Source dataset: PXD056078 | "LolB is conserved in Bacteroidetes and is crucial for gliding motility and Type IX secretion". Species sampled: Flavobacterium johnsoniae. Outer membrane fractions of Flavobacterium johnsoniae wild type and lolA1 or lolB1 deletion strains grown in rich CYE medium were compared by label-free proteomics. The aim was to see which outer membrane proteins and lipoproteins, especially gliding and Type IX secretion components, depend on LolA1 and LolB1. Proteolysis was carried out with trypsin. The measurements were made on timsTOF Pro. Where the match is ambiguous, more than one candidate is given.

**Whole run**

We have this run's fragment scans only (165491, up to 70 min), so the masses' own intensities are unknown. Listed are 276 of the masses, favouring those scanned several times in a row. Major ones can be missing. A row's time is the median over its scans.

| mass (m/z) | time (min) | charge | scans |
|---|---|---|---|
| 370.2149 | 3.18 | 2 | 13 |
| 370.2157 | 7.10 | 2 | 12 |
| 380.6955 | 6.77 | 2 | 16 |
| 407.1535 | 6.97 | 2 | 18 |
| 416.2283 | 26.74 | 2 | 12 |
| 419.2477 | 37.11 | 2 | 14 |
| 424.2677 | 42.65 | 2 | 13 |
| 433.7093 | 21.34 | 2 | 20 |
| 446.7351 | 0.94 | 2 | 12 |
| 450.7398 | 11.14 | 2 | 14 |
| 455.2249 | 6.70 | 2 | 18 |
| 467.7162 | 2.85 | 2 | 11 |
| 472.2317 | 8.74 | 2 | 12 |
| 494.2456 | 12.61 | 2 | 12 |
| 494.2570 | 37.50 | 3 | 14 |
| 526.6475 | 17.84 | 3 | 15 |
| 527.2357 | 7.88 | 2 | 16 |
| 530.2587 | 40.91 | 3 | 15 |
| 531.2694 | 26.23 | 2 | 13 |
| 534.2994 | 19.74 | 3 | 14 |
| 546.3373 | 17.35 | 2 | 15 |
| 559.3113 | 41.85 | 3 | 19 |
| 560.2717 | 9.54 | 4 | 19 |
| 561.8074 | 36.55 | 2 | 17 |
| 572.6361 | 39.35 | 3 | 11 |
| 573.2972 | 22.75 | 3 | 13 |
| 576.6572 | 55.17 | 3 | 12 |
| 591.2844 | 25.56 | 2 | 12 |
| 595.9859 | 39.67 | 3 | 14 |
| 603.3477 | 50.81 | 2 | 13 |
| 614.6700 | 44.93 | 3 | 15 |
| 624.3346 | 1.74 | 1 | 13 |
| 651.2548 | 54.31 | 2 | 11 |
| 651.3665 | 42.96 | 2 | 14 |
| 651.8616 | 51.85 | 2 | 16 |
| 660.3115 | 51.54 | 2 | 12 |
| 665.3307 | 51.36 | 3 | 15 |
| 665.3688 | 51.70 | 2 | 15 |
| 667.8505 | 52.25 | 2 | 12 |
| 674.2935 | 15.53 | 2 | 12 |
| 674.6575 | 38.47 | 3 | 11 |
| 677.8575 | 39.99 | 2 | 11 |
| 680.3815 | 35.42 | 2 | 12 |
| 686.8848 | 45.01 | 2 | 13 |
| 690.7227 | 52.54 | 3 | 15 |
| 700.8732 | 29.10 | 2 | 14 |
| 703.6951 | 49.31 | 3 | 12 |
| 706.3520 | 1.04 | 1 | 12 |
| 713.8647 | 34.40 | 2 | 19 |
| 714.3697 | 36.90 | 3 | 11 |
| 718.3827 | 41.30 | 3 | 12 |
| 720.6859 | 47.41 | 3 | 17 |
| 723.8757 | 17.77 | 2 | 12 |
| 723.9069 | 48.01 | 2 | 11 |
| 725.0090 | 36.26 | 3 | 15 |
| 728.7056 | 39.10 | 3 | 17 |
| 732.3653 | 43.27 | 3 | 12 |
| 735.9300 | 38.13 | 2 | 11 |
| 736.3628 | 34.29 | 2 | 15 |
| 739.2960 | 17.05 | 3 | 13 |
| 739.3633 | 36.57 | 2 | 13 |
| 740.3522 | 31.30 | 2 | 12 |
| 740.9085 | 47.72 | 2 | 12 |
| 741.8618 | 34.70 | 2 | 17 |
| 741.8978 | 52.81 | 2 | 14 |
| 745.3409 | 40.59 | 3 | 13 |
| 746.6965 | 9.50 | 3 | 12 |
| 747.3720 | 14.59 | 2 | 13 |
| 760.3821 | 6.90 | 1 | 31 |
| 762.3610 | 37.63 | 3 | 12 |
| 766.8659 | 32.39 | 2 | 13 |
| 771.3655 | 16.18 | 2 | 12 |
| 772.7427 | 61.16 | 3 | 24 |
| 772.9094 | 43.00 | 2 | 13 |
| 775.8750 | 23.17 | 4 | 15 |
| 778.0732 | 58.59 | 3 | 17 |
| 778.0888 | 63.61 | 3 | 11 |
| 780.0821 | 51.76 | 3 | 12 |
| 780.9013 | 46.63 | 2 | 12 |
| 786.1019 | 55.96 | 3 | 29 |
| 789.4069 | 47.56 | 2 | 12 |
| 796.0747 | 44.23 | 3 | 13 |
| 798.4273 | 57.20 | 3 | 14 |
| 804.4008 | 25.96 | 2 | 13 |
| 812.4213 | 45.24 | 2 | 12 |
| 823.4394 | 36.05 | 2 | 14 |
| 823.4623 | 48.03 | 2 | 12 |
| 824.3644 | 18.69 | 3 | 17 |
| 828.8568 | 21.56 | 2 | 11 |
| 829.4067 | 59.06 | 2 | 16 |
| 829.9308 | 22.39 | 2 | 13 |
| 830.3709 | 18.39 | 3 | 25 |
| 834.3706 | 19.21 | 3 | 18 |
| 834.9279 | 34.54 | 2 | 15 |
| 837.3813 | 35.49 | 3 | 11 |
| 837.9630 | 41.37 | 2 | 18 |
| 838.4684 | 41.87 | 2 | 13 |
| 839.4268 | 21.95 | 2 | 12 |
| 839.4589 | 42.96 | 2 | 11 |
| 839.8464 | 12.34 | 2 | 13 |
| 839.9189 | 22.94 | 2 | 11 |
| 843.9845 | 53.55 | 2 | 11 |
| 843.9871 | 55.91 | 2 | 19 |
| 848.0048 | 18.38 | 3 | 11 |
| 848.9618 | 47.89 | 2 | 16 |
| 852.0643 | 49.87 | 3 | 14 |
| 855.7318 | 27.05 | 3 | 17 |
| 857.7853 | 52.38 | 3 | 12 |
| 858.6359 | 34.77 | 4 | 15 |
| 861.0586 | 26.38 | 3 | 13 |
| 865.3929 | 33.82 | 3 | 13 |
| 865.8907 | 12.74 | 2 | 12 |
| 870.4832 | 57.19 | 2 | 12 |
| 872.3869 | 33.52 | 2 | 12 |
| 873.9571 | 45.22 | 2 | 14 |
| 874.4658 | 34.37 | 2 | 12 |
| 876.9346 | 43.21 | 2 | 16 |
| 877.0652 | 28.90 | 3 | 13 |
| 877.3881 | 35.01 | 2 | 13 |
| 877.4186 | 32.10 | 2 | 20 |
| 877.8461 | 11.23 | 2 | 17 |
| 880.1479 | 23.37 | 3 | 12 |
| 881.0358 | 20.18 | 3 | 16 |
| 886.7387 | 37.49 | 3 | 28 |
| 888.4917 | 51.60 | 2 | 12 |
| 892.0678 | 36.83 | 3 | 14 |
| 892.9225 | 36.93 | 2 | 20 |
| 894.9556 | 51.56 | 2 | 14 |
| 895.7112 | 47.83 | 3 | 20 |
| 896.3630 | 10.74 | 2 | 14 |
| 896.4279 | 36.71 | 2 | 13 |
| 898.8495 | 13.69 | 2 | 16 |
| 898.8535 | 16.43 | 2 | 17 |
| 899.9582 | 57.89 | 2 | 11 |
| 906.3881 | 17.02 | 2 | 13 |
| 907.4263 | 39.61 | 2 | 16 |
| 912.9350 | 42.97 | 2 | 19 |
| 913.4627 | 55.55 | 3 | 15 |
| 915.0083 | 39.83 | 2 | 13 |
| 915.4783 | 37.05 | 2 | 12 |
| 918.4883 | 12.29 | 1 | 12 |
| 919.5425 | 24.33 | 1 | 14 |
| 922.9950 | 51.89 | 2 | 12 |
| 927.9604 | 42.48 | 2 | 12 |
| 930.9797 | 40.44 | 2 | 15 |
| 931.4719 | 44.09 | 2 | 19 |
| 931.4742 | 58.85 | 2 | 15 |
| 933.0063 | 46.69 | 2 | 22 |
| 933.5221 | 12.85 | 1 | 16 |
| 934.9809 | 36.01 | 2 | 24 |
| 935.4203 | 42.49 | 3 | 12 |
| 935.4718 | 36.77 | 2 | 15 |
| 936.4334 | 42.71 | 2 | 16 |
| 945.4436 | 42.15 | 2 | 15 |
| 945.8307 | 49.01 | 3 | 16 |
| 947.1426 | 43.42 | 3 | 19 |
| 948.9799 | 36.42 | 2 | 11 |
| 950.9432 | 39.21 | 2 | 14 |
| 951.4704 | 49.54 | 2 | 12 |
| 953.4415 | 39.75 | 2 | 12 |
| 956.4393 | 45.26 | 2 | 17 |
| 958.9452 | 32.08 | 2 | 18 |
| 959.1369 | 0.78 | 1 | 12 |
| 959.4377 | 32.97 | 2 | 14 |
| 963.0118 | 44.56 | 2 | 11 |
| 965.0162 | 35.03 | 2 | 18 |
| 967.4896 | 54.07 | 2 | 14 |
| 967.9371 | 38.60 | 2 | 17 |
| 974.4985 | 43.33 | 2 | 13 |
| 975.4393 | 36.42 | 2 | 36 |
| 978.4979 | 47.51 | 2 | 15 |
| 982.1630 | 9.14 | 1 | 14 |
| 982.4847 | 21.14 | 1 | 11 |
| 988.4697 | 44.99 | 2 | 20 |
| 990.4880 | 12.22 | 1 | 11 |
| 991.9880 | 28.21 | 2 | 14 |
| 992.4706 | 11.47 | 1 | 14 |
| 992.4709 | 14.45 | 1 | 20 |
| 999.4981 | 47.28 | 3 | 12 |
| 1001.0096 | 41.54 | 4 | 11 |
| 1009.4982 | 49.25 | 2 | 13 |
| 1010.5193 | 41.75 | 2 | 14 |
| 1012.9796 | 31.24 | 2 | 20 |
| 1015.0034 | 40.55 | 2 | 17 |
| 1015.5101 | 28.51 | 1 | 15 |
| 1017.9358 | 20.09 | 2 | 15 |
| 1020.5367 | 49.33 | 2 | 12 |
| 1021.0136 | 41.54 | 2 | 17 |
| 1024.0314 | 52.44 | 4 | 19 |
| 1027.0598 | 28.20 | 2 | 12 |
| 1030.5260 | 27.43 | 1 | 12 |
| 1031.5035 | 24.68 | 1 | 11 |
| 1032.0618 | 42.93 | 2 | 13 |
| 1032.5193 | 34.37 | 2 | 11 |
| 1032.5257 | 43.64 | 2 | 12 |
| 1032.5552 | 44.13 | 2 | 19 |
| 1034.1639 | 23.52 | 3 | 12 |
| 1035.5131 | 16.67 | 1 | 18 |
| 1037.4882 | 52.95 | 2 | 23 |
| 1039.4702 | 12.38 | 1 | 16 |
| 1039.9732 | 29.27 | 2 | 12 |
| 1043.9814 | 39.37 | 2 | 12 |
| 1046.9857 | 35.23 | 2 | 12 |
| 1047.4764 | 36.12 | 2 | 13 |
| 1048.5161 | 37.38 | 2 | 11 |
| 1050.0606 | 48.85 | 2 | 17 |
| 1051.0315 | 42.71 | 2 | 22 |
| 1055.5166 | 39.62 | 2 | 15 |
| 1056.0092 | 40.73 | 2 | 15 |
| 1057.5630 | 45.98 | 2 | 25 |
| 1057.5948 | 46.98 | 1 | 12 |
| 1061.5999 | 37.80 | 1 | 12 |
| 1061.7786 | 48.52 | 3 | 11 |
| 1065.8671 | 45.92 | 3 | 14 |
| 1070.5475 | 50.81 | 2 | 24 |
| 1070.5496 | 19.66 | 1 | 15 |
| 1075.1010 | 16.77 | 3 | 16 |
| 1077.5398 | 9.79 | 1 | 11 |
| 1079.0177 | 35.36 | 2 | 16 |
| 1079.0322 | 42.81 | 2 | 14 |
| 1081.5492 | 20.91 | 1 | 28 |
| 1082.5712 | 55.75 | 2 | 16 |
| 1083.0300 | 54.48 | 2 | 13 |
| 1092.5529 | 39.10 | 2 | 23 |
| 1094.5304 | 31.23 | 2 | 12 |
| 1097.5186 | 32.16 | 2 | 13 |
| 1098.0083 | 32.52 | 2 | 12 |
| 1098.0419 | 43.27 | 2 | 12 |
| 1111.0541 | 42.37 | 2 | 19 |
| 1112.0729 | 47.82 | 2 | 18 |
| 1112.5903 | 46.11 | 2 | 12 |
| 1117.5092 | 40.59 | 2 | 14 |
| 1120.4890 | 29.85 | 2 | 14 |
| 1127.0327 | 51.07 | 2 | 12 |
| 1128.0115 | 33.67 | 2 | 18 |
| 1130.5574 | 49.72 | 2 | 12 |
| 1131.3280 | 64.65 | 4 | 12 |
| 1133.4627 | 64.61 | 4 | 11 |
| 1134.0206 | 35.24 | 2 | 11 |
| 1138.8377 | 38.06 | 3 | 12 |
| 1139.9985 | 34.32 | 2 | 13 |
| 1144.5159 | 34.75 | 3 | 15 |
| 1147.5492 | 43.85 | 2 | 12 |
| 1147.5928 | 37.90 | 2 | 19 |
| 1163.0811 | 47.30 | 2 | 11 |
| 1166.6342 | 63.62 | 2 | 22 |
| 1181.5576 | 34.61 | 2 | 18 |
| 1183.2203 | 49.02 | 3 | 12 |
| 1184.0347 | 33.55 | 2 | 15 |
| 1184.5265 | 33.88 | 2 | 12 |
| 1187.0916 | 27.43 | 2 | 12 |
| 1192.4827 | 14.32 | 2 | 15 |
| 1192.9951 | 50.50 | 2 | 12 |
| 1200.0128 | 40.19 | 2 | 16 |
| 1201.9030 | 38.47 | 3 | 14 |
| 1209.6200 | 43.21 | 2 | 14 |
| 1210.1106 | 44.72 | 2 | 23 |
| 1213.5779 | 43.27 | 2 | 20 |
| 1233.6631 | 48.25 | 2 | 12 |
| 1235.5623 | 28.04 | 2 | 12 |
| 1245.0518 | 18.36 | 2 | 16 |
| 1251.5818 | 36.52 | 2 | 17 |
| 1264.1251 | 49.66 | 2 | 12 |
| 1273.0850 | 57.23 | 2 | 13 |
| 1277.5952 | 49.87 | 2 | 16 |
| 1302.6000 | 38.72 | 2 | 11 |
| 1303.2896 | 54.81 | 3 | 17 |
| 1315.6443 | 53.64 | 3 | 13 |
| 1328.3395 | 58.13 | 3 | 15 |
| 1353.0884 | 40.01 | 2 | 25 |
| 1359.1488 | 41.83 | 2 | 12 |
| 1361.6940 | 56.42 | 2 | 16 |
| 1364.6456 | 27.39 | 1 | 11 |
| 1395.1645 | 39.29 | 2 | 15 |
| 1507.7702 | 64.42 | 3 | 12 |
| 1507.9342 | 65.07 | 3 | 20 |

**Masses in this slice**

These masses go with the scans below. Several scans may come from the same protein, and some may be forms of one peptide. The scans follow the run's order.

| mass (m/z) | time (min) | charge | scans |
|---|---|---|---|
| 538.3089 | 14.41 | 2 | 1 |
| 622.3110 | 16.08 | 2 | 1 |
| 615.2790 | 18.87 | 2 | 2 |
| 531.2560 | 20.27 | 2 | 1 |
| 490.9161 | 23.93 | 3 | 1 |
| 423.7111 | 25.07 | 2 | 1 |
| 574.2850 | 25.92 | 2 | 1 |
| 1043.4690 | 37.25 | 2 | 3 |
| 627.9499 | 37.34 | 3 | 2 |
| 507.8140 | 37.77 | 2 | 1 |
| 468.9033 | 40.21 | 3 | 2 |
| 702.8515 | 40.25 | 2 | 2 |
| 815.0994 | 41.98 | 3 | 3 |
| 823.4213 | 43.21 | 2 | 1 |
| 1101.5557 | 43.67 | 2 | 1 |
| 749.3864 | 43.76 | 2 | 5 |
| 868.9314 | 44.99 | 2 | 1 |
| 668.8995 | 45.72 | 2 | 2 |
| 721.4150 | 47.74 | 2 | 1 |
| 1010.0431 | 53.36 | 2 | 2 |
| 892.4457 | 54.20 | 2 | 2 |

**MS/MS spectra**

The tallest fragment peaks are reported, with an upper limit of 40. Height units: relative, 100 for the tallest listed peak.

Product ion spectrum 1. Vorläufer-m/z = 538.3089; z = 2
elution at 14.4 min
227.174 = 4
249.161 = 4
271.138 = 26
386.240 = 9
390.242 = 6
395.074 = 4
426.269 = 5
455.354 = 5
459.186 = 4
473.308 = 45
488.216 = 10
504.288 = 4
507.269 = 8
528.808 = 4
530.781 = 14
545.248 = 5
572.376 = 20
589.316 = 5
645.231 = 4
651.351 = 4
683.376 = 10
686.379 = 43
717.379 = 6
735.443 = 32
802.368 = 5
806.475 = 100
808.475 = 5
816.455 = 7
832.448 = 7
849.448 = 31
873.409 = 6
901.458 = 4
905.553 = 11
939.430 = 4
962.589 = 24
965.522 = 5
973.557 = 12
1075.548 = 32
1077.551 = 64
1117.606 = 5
Peak assignments: y6 at 686.379 | y7 at 849.448 | b2 at 227.174 | b3 at 390.242
Possible peptides:
#1 IIYPEQGKK, probability 0.85
#2 none of these, probability 0.15
Further peaks fit a co-eluting peptide: NGVAYVPTKK [z=2] - b3 at 271.138 | y4 at 473.308 | y5 at 572.376 | y6 at 735.443 | y7 at 806.475

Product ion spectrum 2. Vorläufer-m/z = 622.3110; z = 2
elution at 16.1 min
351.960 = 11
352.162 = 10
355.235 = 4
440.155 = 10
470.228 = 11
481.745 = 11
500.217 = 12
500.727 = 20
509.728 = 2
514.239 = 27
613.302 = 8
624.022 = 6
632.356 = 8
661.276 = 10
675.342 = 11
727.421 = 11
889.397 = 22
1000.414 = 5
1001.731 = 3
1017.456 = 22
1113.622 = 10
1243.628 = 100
Peak assignments: y4 at 514.239 | y8 at 889.397 | y9 at 1017.456 | b3 at 355.235 | y9-NH3 at 1000.414 | y9-H2O^2+ at 500.217 | prec-H2O^2+ at 613.302
Possible peptides:
#1 IIQGGNFSDHR, probability 0.90

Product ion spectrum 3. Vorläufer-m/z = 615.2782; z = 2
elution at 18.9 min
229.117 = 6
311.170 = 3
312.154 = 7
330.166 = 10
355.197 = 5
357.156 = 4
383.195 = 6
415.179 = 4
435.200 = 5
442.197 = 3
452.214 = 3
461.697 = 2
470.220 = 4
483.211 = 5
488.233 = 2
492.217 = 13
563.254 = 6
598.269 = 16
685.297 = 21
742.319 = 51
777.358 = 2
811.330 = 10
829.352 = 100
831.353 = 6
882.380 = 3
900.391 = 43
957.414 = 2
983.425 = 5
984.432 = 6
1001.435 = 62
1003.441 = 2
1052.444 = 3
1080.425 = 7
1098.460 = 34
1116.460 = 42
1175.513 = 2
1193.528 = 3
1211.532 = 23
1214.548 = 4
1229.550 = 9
Peak assignments: y3 at 435.200 | y4 at 598.269 | y5 at 685.297 | y6 at 742.319 | y7 at 829.352 | y7^2+ at 415.179 | y8 at 900.391 | y9 at 1001.435 | y10 at 1116.460 | b2 at 229.117 | b3 at 330.166 | b5 at 488.233 | y7-H2O at 811.330 | y8-H2O at 882.380 | y9-H2O at 983.425 | y9-H2O^2+ at 492.217 | y10-H2O at 1098.460 | b3-H2O at 312.154 | b4-H2O at 383.195 | b5-H2O at 470.220 | prec at 1229.550 | y9-H2O isotope at 984.432
Possible peptides:
#1 IDTASGSYMER, probability 0.99

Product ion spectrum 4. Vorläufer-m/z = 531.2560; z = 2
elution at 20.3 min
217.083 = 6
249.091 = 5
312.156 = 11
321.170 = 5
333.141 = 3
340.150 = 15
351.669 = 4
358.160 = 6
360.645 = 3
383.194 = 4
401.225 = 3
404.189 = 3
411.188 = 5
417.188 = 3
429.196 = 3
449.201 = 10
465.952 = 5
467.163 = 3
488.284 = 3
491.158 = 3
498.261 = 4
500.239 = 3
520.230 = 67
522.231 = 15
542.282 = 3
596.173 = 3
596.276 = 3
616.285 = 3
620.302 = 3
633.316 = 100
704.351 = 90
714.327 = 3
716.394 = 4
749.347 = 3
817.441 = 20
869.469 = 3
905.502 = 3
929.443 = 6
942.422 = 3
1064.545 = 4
Peak assignments: y3 at 449.201 | y4 at 520.230 | y5 at 633.316 | y6 at 704.351 | y7 at 817.441 | b3 at 358.160 | b4 at 429.196 | b5 at 542.282 | y5-NH3 at 616.285 | b3-H2O at 340.150 | b4-H2O at 411.188 | a2 at 217.083
Possible peptides:
#1 EDIAIAC[Carbamidomethyl]NR, probability 0.99

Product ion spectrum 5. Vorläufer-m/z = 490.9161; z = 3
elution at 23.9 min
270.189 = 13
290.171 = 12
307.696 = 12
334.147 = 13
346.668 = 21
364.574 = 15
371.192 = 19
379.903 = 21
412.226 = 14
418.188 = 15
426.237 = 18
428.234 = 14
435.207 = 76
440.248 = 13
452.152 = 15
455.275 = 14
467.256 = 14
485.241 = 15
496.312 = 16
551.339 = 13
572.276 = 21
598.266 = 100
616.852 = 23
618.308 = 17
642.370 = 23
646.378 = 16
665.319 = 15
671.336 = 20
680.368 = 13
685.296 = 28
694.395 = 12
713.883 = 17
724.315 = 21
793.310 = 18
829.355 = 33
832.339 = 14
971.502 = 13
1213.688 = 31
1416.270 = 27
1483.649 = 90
Against scan 3, the neutral mass is about 241.18 Da heavier. The peaks in common include that scan's y3, y4, y5 and y7.
Peak assignments: y3 at 435.207 | y4 at 598.266 | y5 at 685.296 | y7 at 829.355 | b6 at 642.370 | y5-H2O^2+ at 334.147 | y6-H2O at 724.315 | b9-H2O^2+ at 428.234 | prec-NH3^3+ at 485.241
Possible peptides:
#1 IKIDTASGSYMER, probability 0.90

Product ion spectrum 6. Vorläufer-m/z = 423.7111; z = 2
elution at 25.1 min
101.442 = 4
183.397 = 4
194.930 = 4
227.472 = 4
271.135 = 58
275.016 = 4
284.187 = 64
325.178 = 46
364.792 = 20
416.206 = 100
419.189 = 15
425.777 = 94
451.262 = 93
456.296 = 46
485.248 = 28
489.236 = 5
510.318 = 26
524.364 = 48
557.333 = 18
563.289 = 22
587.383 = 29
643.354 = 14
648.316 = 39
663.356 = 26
Peak assignments: y4 at 456.296
Possible peptides:
#1 QM[Oxidation]DIAPR, probability 0.35
#2 none of these, probability 0.65

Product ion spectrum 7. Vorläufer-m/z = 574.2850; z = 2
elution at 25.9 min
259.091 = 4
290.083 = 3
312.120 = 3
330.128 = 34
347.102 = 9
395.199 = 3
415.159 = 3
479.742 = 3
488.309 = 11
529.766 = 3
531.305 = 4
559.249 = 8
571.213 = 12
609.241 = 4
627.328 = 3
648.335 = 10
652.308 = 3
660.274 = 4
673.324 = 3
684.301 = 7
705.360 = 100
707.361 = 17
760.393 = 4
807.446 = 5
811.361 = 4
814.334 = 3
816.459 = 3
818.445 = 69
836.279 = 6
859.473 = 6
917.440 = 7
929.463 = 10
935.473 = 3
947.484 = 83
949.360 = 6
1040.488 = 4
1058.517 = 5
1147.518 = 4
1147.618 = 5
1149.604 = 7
Peak assignments: y4 at 488.309 | y5 at 648.335 | y6 at 705.360 | y7 at 818.445 | y8 at 947.484 | b3 at 330.128 | b6 at 660.274 | y8-H2O at 929.463 | y9-H2O at 1058.517 | y9-H2O^2+ at 529.766 | b3-H2O at 312.120 | EE internal at 259.091 | C[Carbamidomethyl]E internal at 290.083 | GC[Carbamidomethyl]E internal at 347.102
Possible peptides:
#1 AEELGC[Carbamidomethyl]EIVK, probability 0.99

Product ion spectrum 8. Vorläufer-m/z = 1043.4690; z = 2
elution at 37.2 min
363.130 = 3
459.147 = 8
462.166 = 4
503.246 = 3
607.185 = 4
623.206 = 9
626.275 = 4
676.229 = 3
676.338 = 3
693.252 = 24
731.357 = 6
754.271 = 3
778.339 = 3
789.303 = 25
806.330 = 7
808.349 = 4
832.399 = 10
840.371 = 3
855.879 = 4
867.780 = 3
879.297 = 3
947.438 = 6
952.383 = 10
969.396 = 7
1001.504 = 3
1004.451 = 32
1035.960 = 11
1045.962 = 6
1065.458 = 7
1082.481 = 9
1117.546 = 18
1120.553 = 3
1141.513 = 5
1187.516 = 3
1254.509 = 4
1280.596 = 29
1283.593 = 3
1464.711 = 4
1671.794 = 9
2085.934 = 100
Peak assignments: y7 at 731.357 | y8 at 832.399 | y9 at 947.438 | y10 at 1004.451 | y11 at 1117.546 | y12 at 1280.596 | y14 at 1464.711 | b4 at 459.147 | b6 at 693.252 | b7 at 806.330 | b8 at 969.396 | b9 at 1082.481 | b11 at 1254.509 | b6-NH3 at 676.229 | b7-NH3 at 789.303 | b8-NH3 at 952.383 | b9-NH3 at 1065.458 | a7 at 778.339 | prec at 2085.934
Possible peptides:
#1 NDNDYALYLGDTGPDSVEK, probability 0.99

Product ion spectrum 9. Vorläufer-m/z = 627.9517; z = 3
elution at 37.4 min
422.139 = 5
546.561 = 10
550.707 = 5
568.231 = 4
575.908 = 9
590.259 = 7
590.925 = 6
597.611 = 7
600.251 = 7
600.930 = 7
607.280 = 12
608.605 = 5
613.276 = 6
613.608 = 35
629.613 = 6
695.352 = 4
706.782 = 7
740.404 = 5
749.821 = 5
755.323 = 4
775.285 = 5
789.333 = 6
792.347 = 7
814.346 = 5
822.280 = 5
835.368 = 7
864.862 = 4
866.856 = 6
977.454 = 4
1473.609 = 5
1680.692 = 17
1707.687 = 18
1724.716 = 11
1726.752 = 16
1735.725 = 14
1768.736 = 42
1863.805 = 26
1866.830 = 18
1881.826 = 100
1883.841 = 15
Peak assignments: nothing assigned
Possible peptides: unknown

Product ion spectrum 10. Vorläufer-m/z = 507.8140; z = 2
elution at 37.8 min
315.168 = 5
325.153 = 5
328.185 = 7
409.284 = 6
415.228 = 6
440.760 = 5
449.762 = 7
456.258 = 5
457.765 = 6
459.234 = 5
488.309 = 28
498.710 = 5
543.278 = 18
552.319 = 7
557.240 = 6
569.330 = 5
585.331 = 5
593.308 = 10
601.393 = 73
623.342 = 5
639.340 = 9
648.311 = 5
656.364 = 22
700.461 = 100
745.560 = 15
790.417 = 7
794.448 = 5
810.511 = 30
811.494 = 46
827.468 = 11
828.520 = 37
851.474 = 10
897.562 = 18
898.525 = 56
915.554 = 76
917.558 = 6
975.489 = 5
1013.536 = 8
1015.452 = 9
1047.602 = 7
Peak assignments: y4 at 488.309 | y5 at 601.393 | y6 at 700.461 | y7 at 828.520 | y8 at 915.554 | b3 at 315.168 | y7-H2O at 810.511 | y7-NH3 at 811.494 | y8-NH3 at 898.525 | y8-NH3^2+ at 449.762 | VLD internal at 328.185
Possible peptides:
#1 VSQVLDIIK, probability 0.99

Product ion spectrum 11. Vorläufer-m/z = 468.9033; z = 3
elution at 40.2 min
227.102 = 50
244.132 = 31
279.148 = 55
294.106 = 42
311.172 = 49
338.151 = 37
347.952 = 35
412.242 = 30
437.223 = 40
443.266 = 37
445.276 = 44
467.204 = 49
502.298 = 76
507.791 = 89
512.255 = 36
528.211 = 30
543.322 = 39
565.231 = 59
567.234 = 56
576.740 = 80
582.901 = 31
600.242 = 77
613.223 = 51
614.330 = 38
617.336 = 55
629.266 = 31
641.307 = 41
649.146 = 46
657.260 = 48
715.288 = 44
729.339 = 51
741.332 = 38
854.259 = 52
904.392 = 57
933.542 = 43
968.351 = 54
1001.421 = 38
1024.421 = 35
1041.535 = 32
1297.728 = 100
Peak assignments: y4 at 445.276 | y5 at 502.298 | b5 at 528.211 | b6 at 657.260 | y2-NH3 at 244.132 | a6 at 629.266
Possible peptides:
#1 GDFAHEVFGALNK, probability 0.90

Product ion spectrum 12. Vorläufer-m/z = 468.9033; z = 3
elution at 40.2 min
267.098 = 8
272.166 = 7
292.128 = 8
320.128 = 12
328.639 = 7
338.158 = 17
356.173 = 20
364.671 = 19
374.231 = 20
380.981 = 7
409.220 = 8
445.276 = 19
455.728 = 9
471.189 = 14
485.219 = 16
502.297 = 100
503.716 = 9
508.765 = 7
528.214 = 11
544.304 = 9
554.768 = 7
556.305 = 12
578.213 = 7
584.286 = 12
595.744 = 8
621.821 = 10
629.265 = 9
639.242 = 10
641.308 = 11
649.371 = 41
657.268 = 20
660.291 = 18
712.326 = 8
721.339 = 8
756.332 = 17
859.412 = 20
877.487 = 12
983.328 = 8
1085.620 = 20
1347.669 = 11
The same precursor as scan 11 and at about the same time. The peaks in common include that scan's b5, b6, y4 and y5.
Peak assignments: y4 at 445.276 | y5 at 502.297 | y6 at 649.371 | y8 at 877.487 | y12 at 1347.669 | b3 at 320.128 | b5 at 528.214 | b6 at 657.268 | b7 at 756.332 | b6-H2O at 639.242 | a3 at 292.128 | a6 at 629.265 | FAH internal at 356.173
Possible peptides:
#1 GDFAHEVFGALNK, probability 0.99

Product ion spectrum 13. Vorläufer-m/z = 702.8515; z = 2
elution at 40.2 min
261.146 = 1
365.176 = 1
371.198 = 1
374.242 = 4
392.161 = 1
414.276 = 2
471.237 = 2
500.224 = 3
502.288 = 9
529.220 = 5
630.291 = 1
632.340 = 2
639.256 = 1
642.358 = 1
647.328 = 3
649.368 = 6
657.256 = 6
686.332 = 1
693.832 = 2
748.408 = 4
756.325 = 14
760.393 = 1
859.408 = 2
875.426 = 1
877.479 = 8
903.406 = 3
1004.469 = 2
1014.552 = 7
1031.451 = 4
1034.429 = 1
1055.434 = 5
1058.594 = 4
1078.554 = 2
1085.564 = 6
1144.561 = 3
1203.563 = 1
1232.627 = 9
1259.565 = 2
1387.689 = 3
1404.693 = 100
Same neutral mass as scan 12, in a different charge state and at about the same time. Recurring here: scan 12's b6, b7, y6 and y8.
Peak assignments: y3 at 374.242 | y6 at 649.368 | y8 at 877.479 | y9 at 1014.552 | y10 at 1085.564 | y11 at 1232.627 | b6 at 657.256 | b7 at 756.325 | b8 at 903.406 | b10 at 1031.451 | b11 at 1144.561 | y6-NH3 at 632.340 | b6-H2O at 639.256 | prec-H2O^2+ at 693.832 | prec at 1404.693
Possible peptides:
#1 GDFAHEVFGALNK, probability 0.99

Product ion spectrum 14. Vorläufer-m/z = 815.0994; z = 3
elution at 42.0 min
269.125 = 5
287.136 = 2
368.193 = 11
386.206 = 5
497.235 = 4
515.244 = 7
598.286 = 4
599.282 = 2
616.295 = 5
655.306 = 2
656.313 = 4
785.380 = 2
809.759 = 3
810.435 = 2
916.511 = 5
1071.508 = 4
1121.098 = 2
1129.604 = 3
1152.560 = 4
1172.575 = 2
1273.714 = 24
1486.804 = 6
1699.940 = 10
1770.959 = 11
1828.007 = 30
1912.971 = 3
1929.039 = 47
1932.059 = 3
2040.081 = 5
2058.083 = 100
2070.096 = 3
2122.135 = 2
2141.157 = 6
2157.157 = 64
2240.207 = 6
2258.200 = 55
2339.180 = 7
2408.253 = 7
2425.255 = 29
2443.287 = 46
Peak assignments: y8 at 916.511 | y11 at 1273.714 | y15 at 1699.940 | y16 at 1770.959 | y17 at 1828.007 | y18 at 1929.039 | y19 at 2058.083 | y20 at 2157.157 | y21 at 2258.200 | y21^2+ at 1129.604 | b3 at 287.136 | b4 at 386.206 | b5 at 515.244 | b6 at 616.295 | b11 at 1071.508 | y19-H2O at 2040.081 | y21-H2O at 2240.207 | y21-NH3^2+ at 1121.098 | b3-H2O at 269.125 | b4-H2O at 368.193 | b5-H2O at 497.235 | b6-H2O at 598.286 | b7-H2O at 655.306 | b12-H2O at 1152.560 | prec at 2443.287
Possible peptides:
#1 NATVETGANVNVPLFINEGDKIK, probability 0.99

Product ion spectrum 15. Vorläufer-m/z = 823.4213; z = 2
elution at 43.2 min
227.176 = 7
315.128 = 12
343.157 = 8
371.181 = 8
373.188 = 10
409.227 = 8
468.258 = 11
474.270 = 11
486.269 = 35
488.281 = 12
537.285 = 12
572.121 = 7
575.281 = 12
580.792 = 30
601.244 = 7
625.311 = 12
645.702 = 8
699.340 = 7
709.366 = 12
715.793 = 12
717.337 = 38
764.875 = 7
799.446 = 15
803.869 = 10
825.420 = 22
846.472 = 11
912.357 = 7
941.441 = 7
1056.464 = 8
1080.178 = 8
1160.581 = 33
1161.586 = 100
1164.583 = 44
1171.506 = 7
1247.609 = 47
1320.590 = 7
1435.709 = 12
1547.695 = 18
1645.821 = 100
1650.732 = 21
Peak assignments: y4 at 488.281 | y8 at 846.472 | y11 at 1160.581 | y11^2+ at 580.792 | y12 at 1247.609 | y13^2+ at 717.337 | b4 at 486.269 | y14-H2O^2+ at 764.875 | b4-H2O at 468.258
Possible peptides:
#1 VLWSPGC[Carbamidomethyl]GTLSEIAR, probability 0.90

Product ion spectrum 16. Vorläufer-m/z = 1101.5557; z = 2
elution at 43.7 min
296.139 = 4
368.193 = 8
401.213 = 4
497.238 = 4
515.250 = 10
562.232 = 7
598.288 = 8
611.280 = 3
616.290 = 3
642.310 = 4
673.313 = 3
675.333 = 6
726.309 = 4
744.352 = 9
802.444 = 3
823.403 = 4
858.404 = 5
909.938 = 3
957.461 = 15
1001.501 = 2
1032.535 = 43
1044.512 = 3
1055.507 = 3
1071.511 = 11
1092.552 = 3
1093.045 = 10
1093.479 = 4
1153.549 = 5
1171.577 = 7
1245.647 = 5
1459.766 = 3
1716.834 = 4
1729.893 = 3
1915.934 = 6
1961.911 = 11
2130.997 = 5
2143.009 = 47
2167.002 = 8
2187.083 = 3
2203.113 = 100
Compared with scan 14, the neutral mass is about 241.18 Da lighter. Recurring here: scan 14's b5, b6 and b11. Moved by the same mass: that scan's y8 to 675.333 (y6 here), y11 to 1032.535 (y9 here).
Peak assignments: y6 at 675.333 | y9 at 1032.535 | y11 at 1245.647 | b5 at 515.250 | b6 at 616.290 | b7 at 673.313 | b8 at 744.352 | b9 at 858.404 | b10 at 957.461 | b11 at 1071.511 | b4-H2O at 368.193 | b5-H2O at 497.238 | b6-H2O at 598.288 | b12-NH3 at 1153.549 | prec-H2O^2+ at 1092.552 | prec-NH3^2+ at 1093.045
Possible peptides:
#1 NATVETGANVNVPLFINEGDK, probability 0.90

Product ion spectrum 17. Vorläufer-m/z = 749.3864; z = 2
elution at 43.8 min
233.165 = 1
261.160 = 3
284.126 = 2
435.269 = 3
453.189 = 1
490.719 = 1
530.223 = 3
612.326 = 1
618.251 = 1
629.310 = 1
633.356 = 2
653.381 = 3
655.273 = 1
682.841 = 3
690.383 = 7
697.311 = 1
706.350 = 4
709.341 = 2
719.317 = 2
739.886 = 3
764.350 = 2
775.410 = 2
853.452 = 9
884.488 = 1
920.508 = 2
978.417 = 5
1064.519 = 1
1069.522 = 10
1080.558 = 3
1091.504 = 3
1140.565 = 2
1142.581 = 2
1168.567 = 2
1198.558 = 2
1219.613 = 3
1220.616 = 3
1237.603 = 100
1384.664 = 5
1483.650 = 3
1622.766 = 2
Peak assignments: y5 at 633.356 | y6 at 690.383 | y7 at 853.452 | y9 at 1069.522 | y10 at 1140.565 | y11 at 1237.603 | y12 at 1384.664 | b2 at 261.160 | b10 at 1091.504 | y11-H2O at 1219.613 | a2 at 233.165 | PAD internal at 284.126 | y11-H2O isotope at 1220.616
Possible peptides:
#1 LFPADTYGPEFIK, probability 0.99

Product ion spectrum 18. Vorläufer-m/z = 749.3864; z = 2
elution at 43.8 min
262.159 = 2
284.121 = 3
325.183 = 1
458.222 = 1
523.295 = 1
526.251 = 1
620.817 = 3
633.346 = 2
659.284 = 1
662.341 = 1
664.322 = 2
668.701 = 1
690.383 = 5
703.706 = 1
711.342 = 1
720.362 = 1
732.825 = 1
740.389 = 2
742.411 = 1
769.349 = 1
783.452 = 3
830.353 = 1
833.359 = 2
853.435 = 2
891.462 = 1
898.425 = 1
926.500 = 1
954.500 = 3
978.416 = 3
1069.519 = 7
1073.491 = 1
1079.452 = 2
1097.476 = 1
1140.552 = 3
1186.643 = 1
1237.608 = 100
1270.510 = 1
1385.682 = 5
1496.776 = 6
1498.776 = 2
The same precursor as scan 17 and at about the same time. Shared peaks include that scan's y6, y7, y9, y10 and y11.
Peak assignments: y6 at 690.383 | y7 at 853.435 | y8 at 954.500 | y9 at 1069.519 | y10 at 1140.552 | y11 at 1237.608 | y9-H2O^2+ at 526.251 | b10-H2O at 1073.491 | prec-H2O^2+ at 740.389
Possible peptides:
#1 LFPADTYGPEFIK, probability 0.99

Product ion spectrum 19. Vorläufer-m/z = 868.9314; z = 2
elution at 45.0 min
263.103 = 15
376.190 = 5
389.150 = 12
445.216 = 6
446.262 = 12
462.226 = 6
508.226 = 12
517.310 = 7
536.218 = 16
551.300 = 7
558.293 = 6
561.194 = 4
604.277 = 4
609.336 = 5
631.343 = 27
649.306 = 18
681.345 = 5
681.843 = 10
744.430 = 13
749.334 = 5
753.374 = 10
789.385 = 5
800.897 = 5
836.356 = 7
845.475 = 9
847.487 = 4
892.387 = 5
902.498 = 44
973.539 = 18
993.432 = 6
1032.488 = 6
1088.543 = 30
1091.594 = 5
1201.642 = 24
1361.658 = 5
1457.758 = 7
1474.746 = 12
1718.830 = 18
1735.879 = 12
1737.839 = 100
Peak assignments: y4 at 446.262 | y6 at 631.343 | y7 at 744.430 | y8 at 845.475 | y9 at 902.498 | y10 at 973.539 | y11 at 1088.543 | y12 at 1201.642 | y13 at 1361.658 | y13^2+ at 681.345 | y14 at 1474.746 | b2 at 263.103 | b3 at 376.190 | b4 at 536.218 | b5 at 649.306 | b8 at 892.387 | b9 at 993.432 | y14-NH3 at 1457.758 | a4 at 508.226 | C[Carbamidomethyl]LD internal at 389.150
Possible peptides:
#1 DFIC[Carbamidomethyl]LDAGTINAGIEK, probability 0.80
#2 DFIC[Carbamidomethyl]LDAGTLNAGIEK, probability 0.15
The I/L forms fit the peaks equally well.

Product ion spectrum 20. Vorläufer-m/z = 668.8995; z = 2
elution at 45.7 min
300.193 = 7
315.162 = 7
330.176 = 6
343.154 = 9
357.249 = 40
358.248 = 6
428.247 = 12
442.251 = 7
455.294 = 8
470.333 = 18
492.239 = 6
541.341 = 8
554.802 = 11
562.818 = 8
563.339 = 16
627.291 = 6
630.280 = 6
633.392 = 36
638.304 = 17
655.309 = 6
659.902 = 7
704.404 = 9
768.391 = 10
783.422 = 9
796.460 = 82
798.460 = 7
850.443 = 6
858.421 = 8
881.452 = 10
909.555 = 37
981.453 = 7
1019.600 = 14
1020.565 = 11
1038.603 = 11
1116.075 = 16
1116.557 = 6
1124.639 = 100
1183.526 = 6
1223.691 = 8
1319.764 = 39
Peak assignments: y3 at 357.249 | y4 at 470.333 | y5 at 633.392 | y6 at 796.460 | y7 at 909.555 | y9 at 1124.639 | y9^2+ at 562.818 | y10 at 1223.691 | b3 at 300.193 | b4 at 428.247 | b5 at 541.341 | b6 at 704.404 | y8-NH3 at 1020.565 | b7-NH3 at 850.443 | prec-H2O^2+ at 659.902
Possible peptides:
#1 LVSQLYYLPIK, probability 0.99

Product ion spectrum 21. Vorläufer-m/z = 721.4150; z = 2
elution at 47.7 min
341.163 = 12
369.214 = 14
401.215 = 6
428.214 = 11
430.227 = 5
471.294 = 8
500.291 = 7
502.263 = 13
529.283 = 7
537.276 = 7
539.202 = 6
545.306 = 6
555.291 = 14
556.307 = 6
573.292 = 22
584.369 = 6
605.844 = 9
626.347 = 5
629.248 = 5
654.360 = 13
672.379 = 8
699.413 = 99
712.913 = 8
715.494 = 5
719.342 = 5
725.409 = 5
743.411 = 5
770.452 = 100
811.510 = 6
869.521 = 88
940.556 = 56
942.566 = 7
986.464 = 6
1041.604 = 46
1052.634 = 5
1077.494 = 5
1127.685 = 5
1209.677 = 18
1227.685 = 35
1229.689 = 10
Peak assignments: y6 at 699.413 | y7 at 770.452 | y8 at 869.521 | y9 at 940.556 | y10 at 1041.604 | y11 at 1227.685 | b3 at 401.215 | b4 at 502.263 | b5 at 573.292 | b6 at 672.379 | b7 at 743.411 | y11-H2O at 1209.677 | y11-NH3^2+ at 605.844 | b5-H2O at 555.291 | b6-H2O at 654.360 | b7-H2O at 725.409 | a5 at 545.306
Possible peptides:
#1 TLWTAVAPLVQSR, probability 0.99

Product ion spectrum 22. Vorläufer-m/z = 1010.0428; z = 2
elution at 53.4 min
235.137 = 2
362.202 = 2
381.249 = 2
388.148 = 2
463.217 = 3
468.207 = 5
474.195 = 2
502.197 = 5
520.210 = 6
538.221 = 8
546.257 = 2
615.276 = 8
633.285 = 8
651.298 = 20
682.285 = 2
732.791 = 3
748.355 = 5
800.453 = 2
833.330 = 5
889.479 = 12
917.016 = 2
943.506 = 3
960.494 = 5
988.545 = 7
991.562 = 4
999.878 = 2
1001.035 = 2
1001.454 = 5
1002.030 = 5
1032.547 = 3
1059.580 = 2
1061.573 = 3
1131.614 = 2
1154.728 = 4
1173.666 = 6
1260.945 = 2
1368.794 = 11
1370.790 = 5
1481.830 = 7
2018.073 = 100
Peak assignments: y4 at 362.202 | y10 at 889.479 | y11 at 988.545 | y12 at 1059.580 | y15 at 1368.794 | b5 at 538.221 | b6 at 651.298 | b7 at 748.355 | b9 at 960.494 | b5-H2O at 520.210 | b6-H2O at 633.285 | prec-H2O^2+ at 1001.035 | PVIA internal at 381.249 | SFDL internal at 463.217
Possible peptides:
#1 STSFDLPVIAVGNLSVGGTGK, probability 0.90

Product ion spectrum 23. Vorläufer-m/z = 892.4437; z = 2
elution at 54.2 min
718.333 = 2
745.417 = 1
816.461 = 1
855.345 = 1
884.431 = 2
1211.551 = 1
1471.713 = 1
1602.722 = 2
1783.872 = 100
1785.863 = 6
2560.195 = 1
Peak assignments: nothing assigned
Possible peptides: unidentified

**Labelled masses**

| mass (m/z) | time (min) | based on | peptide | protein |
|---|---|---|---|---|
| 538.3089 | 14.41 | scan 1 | IIYPEQGKK | Cyclic-AMP phosphodiesterase (A5FKL1) |
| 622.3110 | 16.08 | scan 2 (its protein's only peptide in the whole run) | IIQGGNFSDHR | Sugar 3,4-ketoisomerase QdtA cupin domain-containing protein (A5FN50) (rests on one peptide) |
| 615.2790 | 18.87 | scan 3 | IDTASGSYMER | efp |
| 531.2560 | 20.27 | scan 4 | EDIAIAC[Carbamidomethyl]NR | 2-dehydro-3-deoxyphosphogluconate aldolase / (4S)-4-hydroxy-2-oxoglutarate aldolase (A0A1M6YIA2) |
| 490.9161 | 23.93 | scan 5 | IKIDTASGSYMER | efp |
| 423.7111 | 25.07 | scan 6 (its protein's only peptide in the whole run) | QM[Oxidation]DIAPR (only a guess) | IucC aerobactin siderophore synthesis-like protein (A5FF28), if the peptide is right (rests on one peptide) |
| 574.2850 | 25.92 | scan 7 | AEELGC[Carbamidomethyl]EIVK | 2-dehydro-3-deoxyphosphogluconate aldolase / (4S)-4-hydroxy-2-oxoglutarate aldolase (A0A1M6YIA2) |
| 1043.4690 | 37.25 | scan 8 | NDNDYALYLGDTGPDSVEK | Cyclic-AMP phosphodiesterase (A5FKL1) |
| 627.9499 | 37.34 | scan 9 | no label | - |
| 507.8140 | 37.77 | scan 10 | VSQVLDIIK | 2-dehydro-3-deoxyphosphogluconate aldolase / (4S)-4-hydroxy-2-oxoglutarate aldolase (A0A1M6YIA2) |
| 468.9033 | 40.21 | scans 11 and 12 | GDFAHEVFGALNK | 2-dehydro-3-deoxyphosphogluconate aldolase / (4S)-4-hydroxy-2-oxoglutarate aldolase (A0A1M6YIA2) |
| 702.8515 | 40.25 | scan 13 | GDFAHEVFGALNK | 2-dehydro-3-deoxyphosphogluconate aldolase / (4S)-4-hydroxy-2-oxoglutarate aldolase (A0A1M6YIA2) |
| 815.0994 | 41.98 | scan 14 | NATVETGANVNVPLFINEGDKIK | efp |
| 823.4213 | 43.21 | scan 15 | VLWSPGC[Carbamidomethyl]GTLSEIAR | 2-dehydro-3-deoxyphosphogluconate aldolase / (4S)-4-hydroxy-2-oxoglutarate aldolase (A0A1M6YIA2) |
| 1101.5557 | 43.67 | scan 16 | NATVETGANVNVPLFINEGDK | efp |
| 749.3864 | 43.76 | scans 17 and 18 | LFPADTYGPEFIK | 2-dehydro-3-deoxyphosphogluconate aldolase / (4S)-4-hydroxy-2-oxoglutarate aldolase (A0A1M6YIA2) |
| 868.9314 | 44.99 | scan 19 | DFIC[Carbamidomethyl]LDAGTINAGIEK (I or L uncertain) | Cyclic-AMP phosphodiesterase (A5FKL1) |
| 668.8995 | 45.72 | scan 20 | LVSQLYYLPIK | lpxK |
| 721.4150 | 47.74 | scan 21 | TLWTAVAPLVQSR | Cyclic-AMP phosphodiesterase (A5FKL1) |
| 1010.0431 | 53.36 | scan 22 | STSFDLPVIAVGNLSVGGTGK | lpxK |
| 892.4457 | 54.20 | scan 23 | no label | - |

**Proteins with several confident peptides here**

- Scans 1, 8, 19 and 21: 4 peptides of Cyclic-AMP phosphodiesterase (Fjoh_1224, A5FKL1). These scans cover residues 56-71, 193-211, 217-229 and 308-316 of its 319 residues.
- Scans 3, 5, 14 and 16: 4 peptides of Elongation factor P (efp, A5FFT9). These scans cover residues 152-185 of its 188 residues.
- Scans 4, 7, 10, 11, 12, 13, 15, 17 and 18: 6 peptides of 2-dehydro-3-deoxyphosphogluconate aldolase / (4S)-4-hydroxy-2-oxoglutarate aldolase (SAMN05444388_10715, A0A1M6YIA2). These scans cover residues 51-63, 103-111, 114-151 and 210-218 of its 222 residues.
- Scans 20 and 22: 2 peptides of Tetraacyldisaccharide 4'-kinase (lpxK, A5FNE6). These scans cover residues 33-53 and 306-316 of its 340 residues.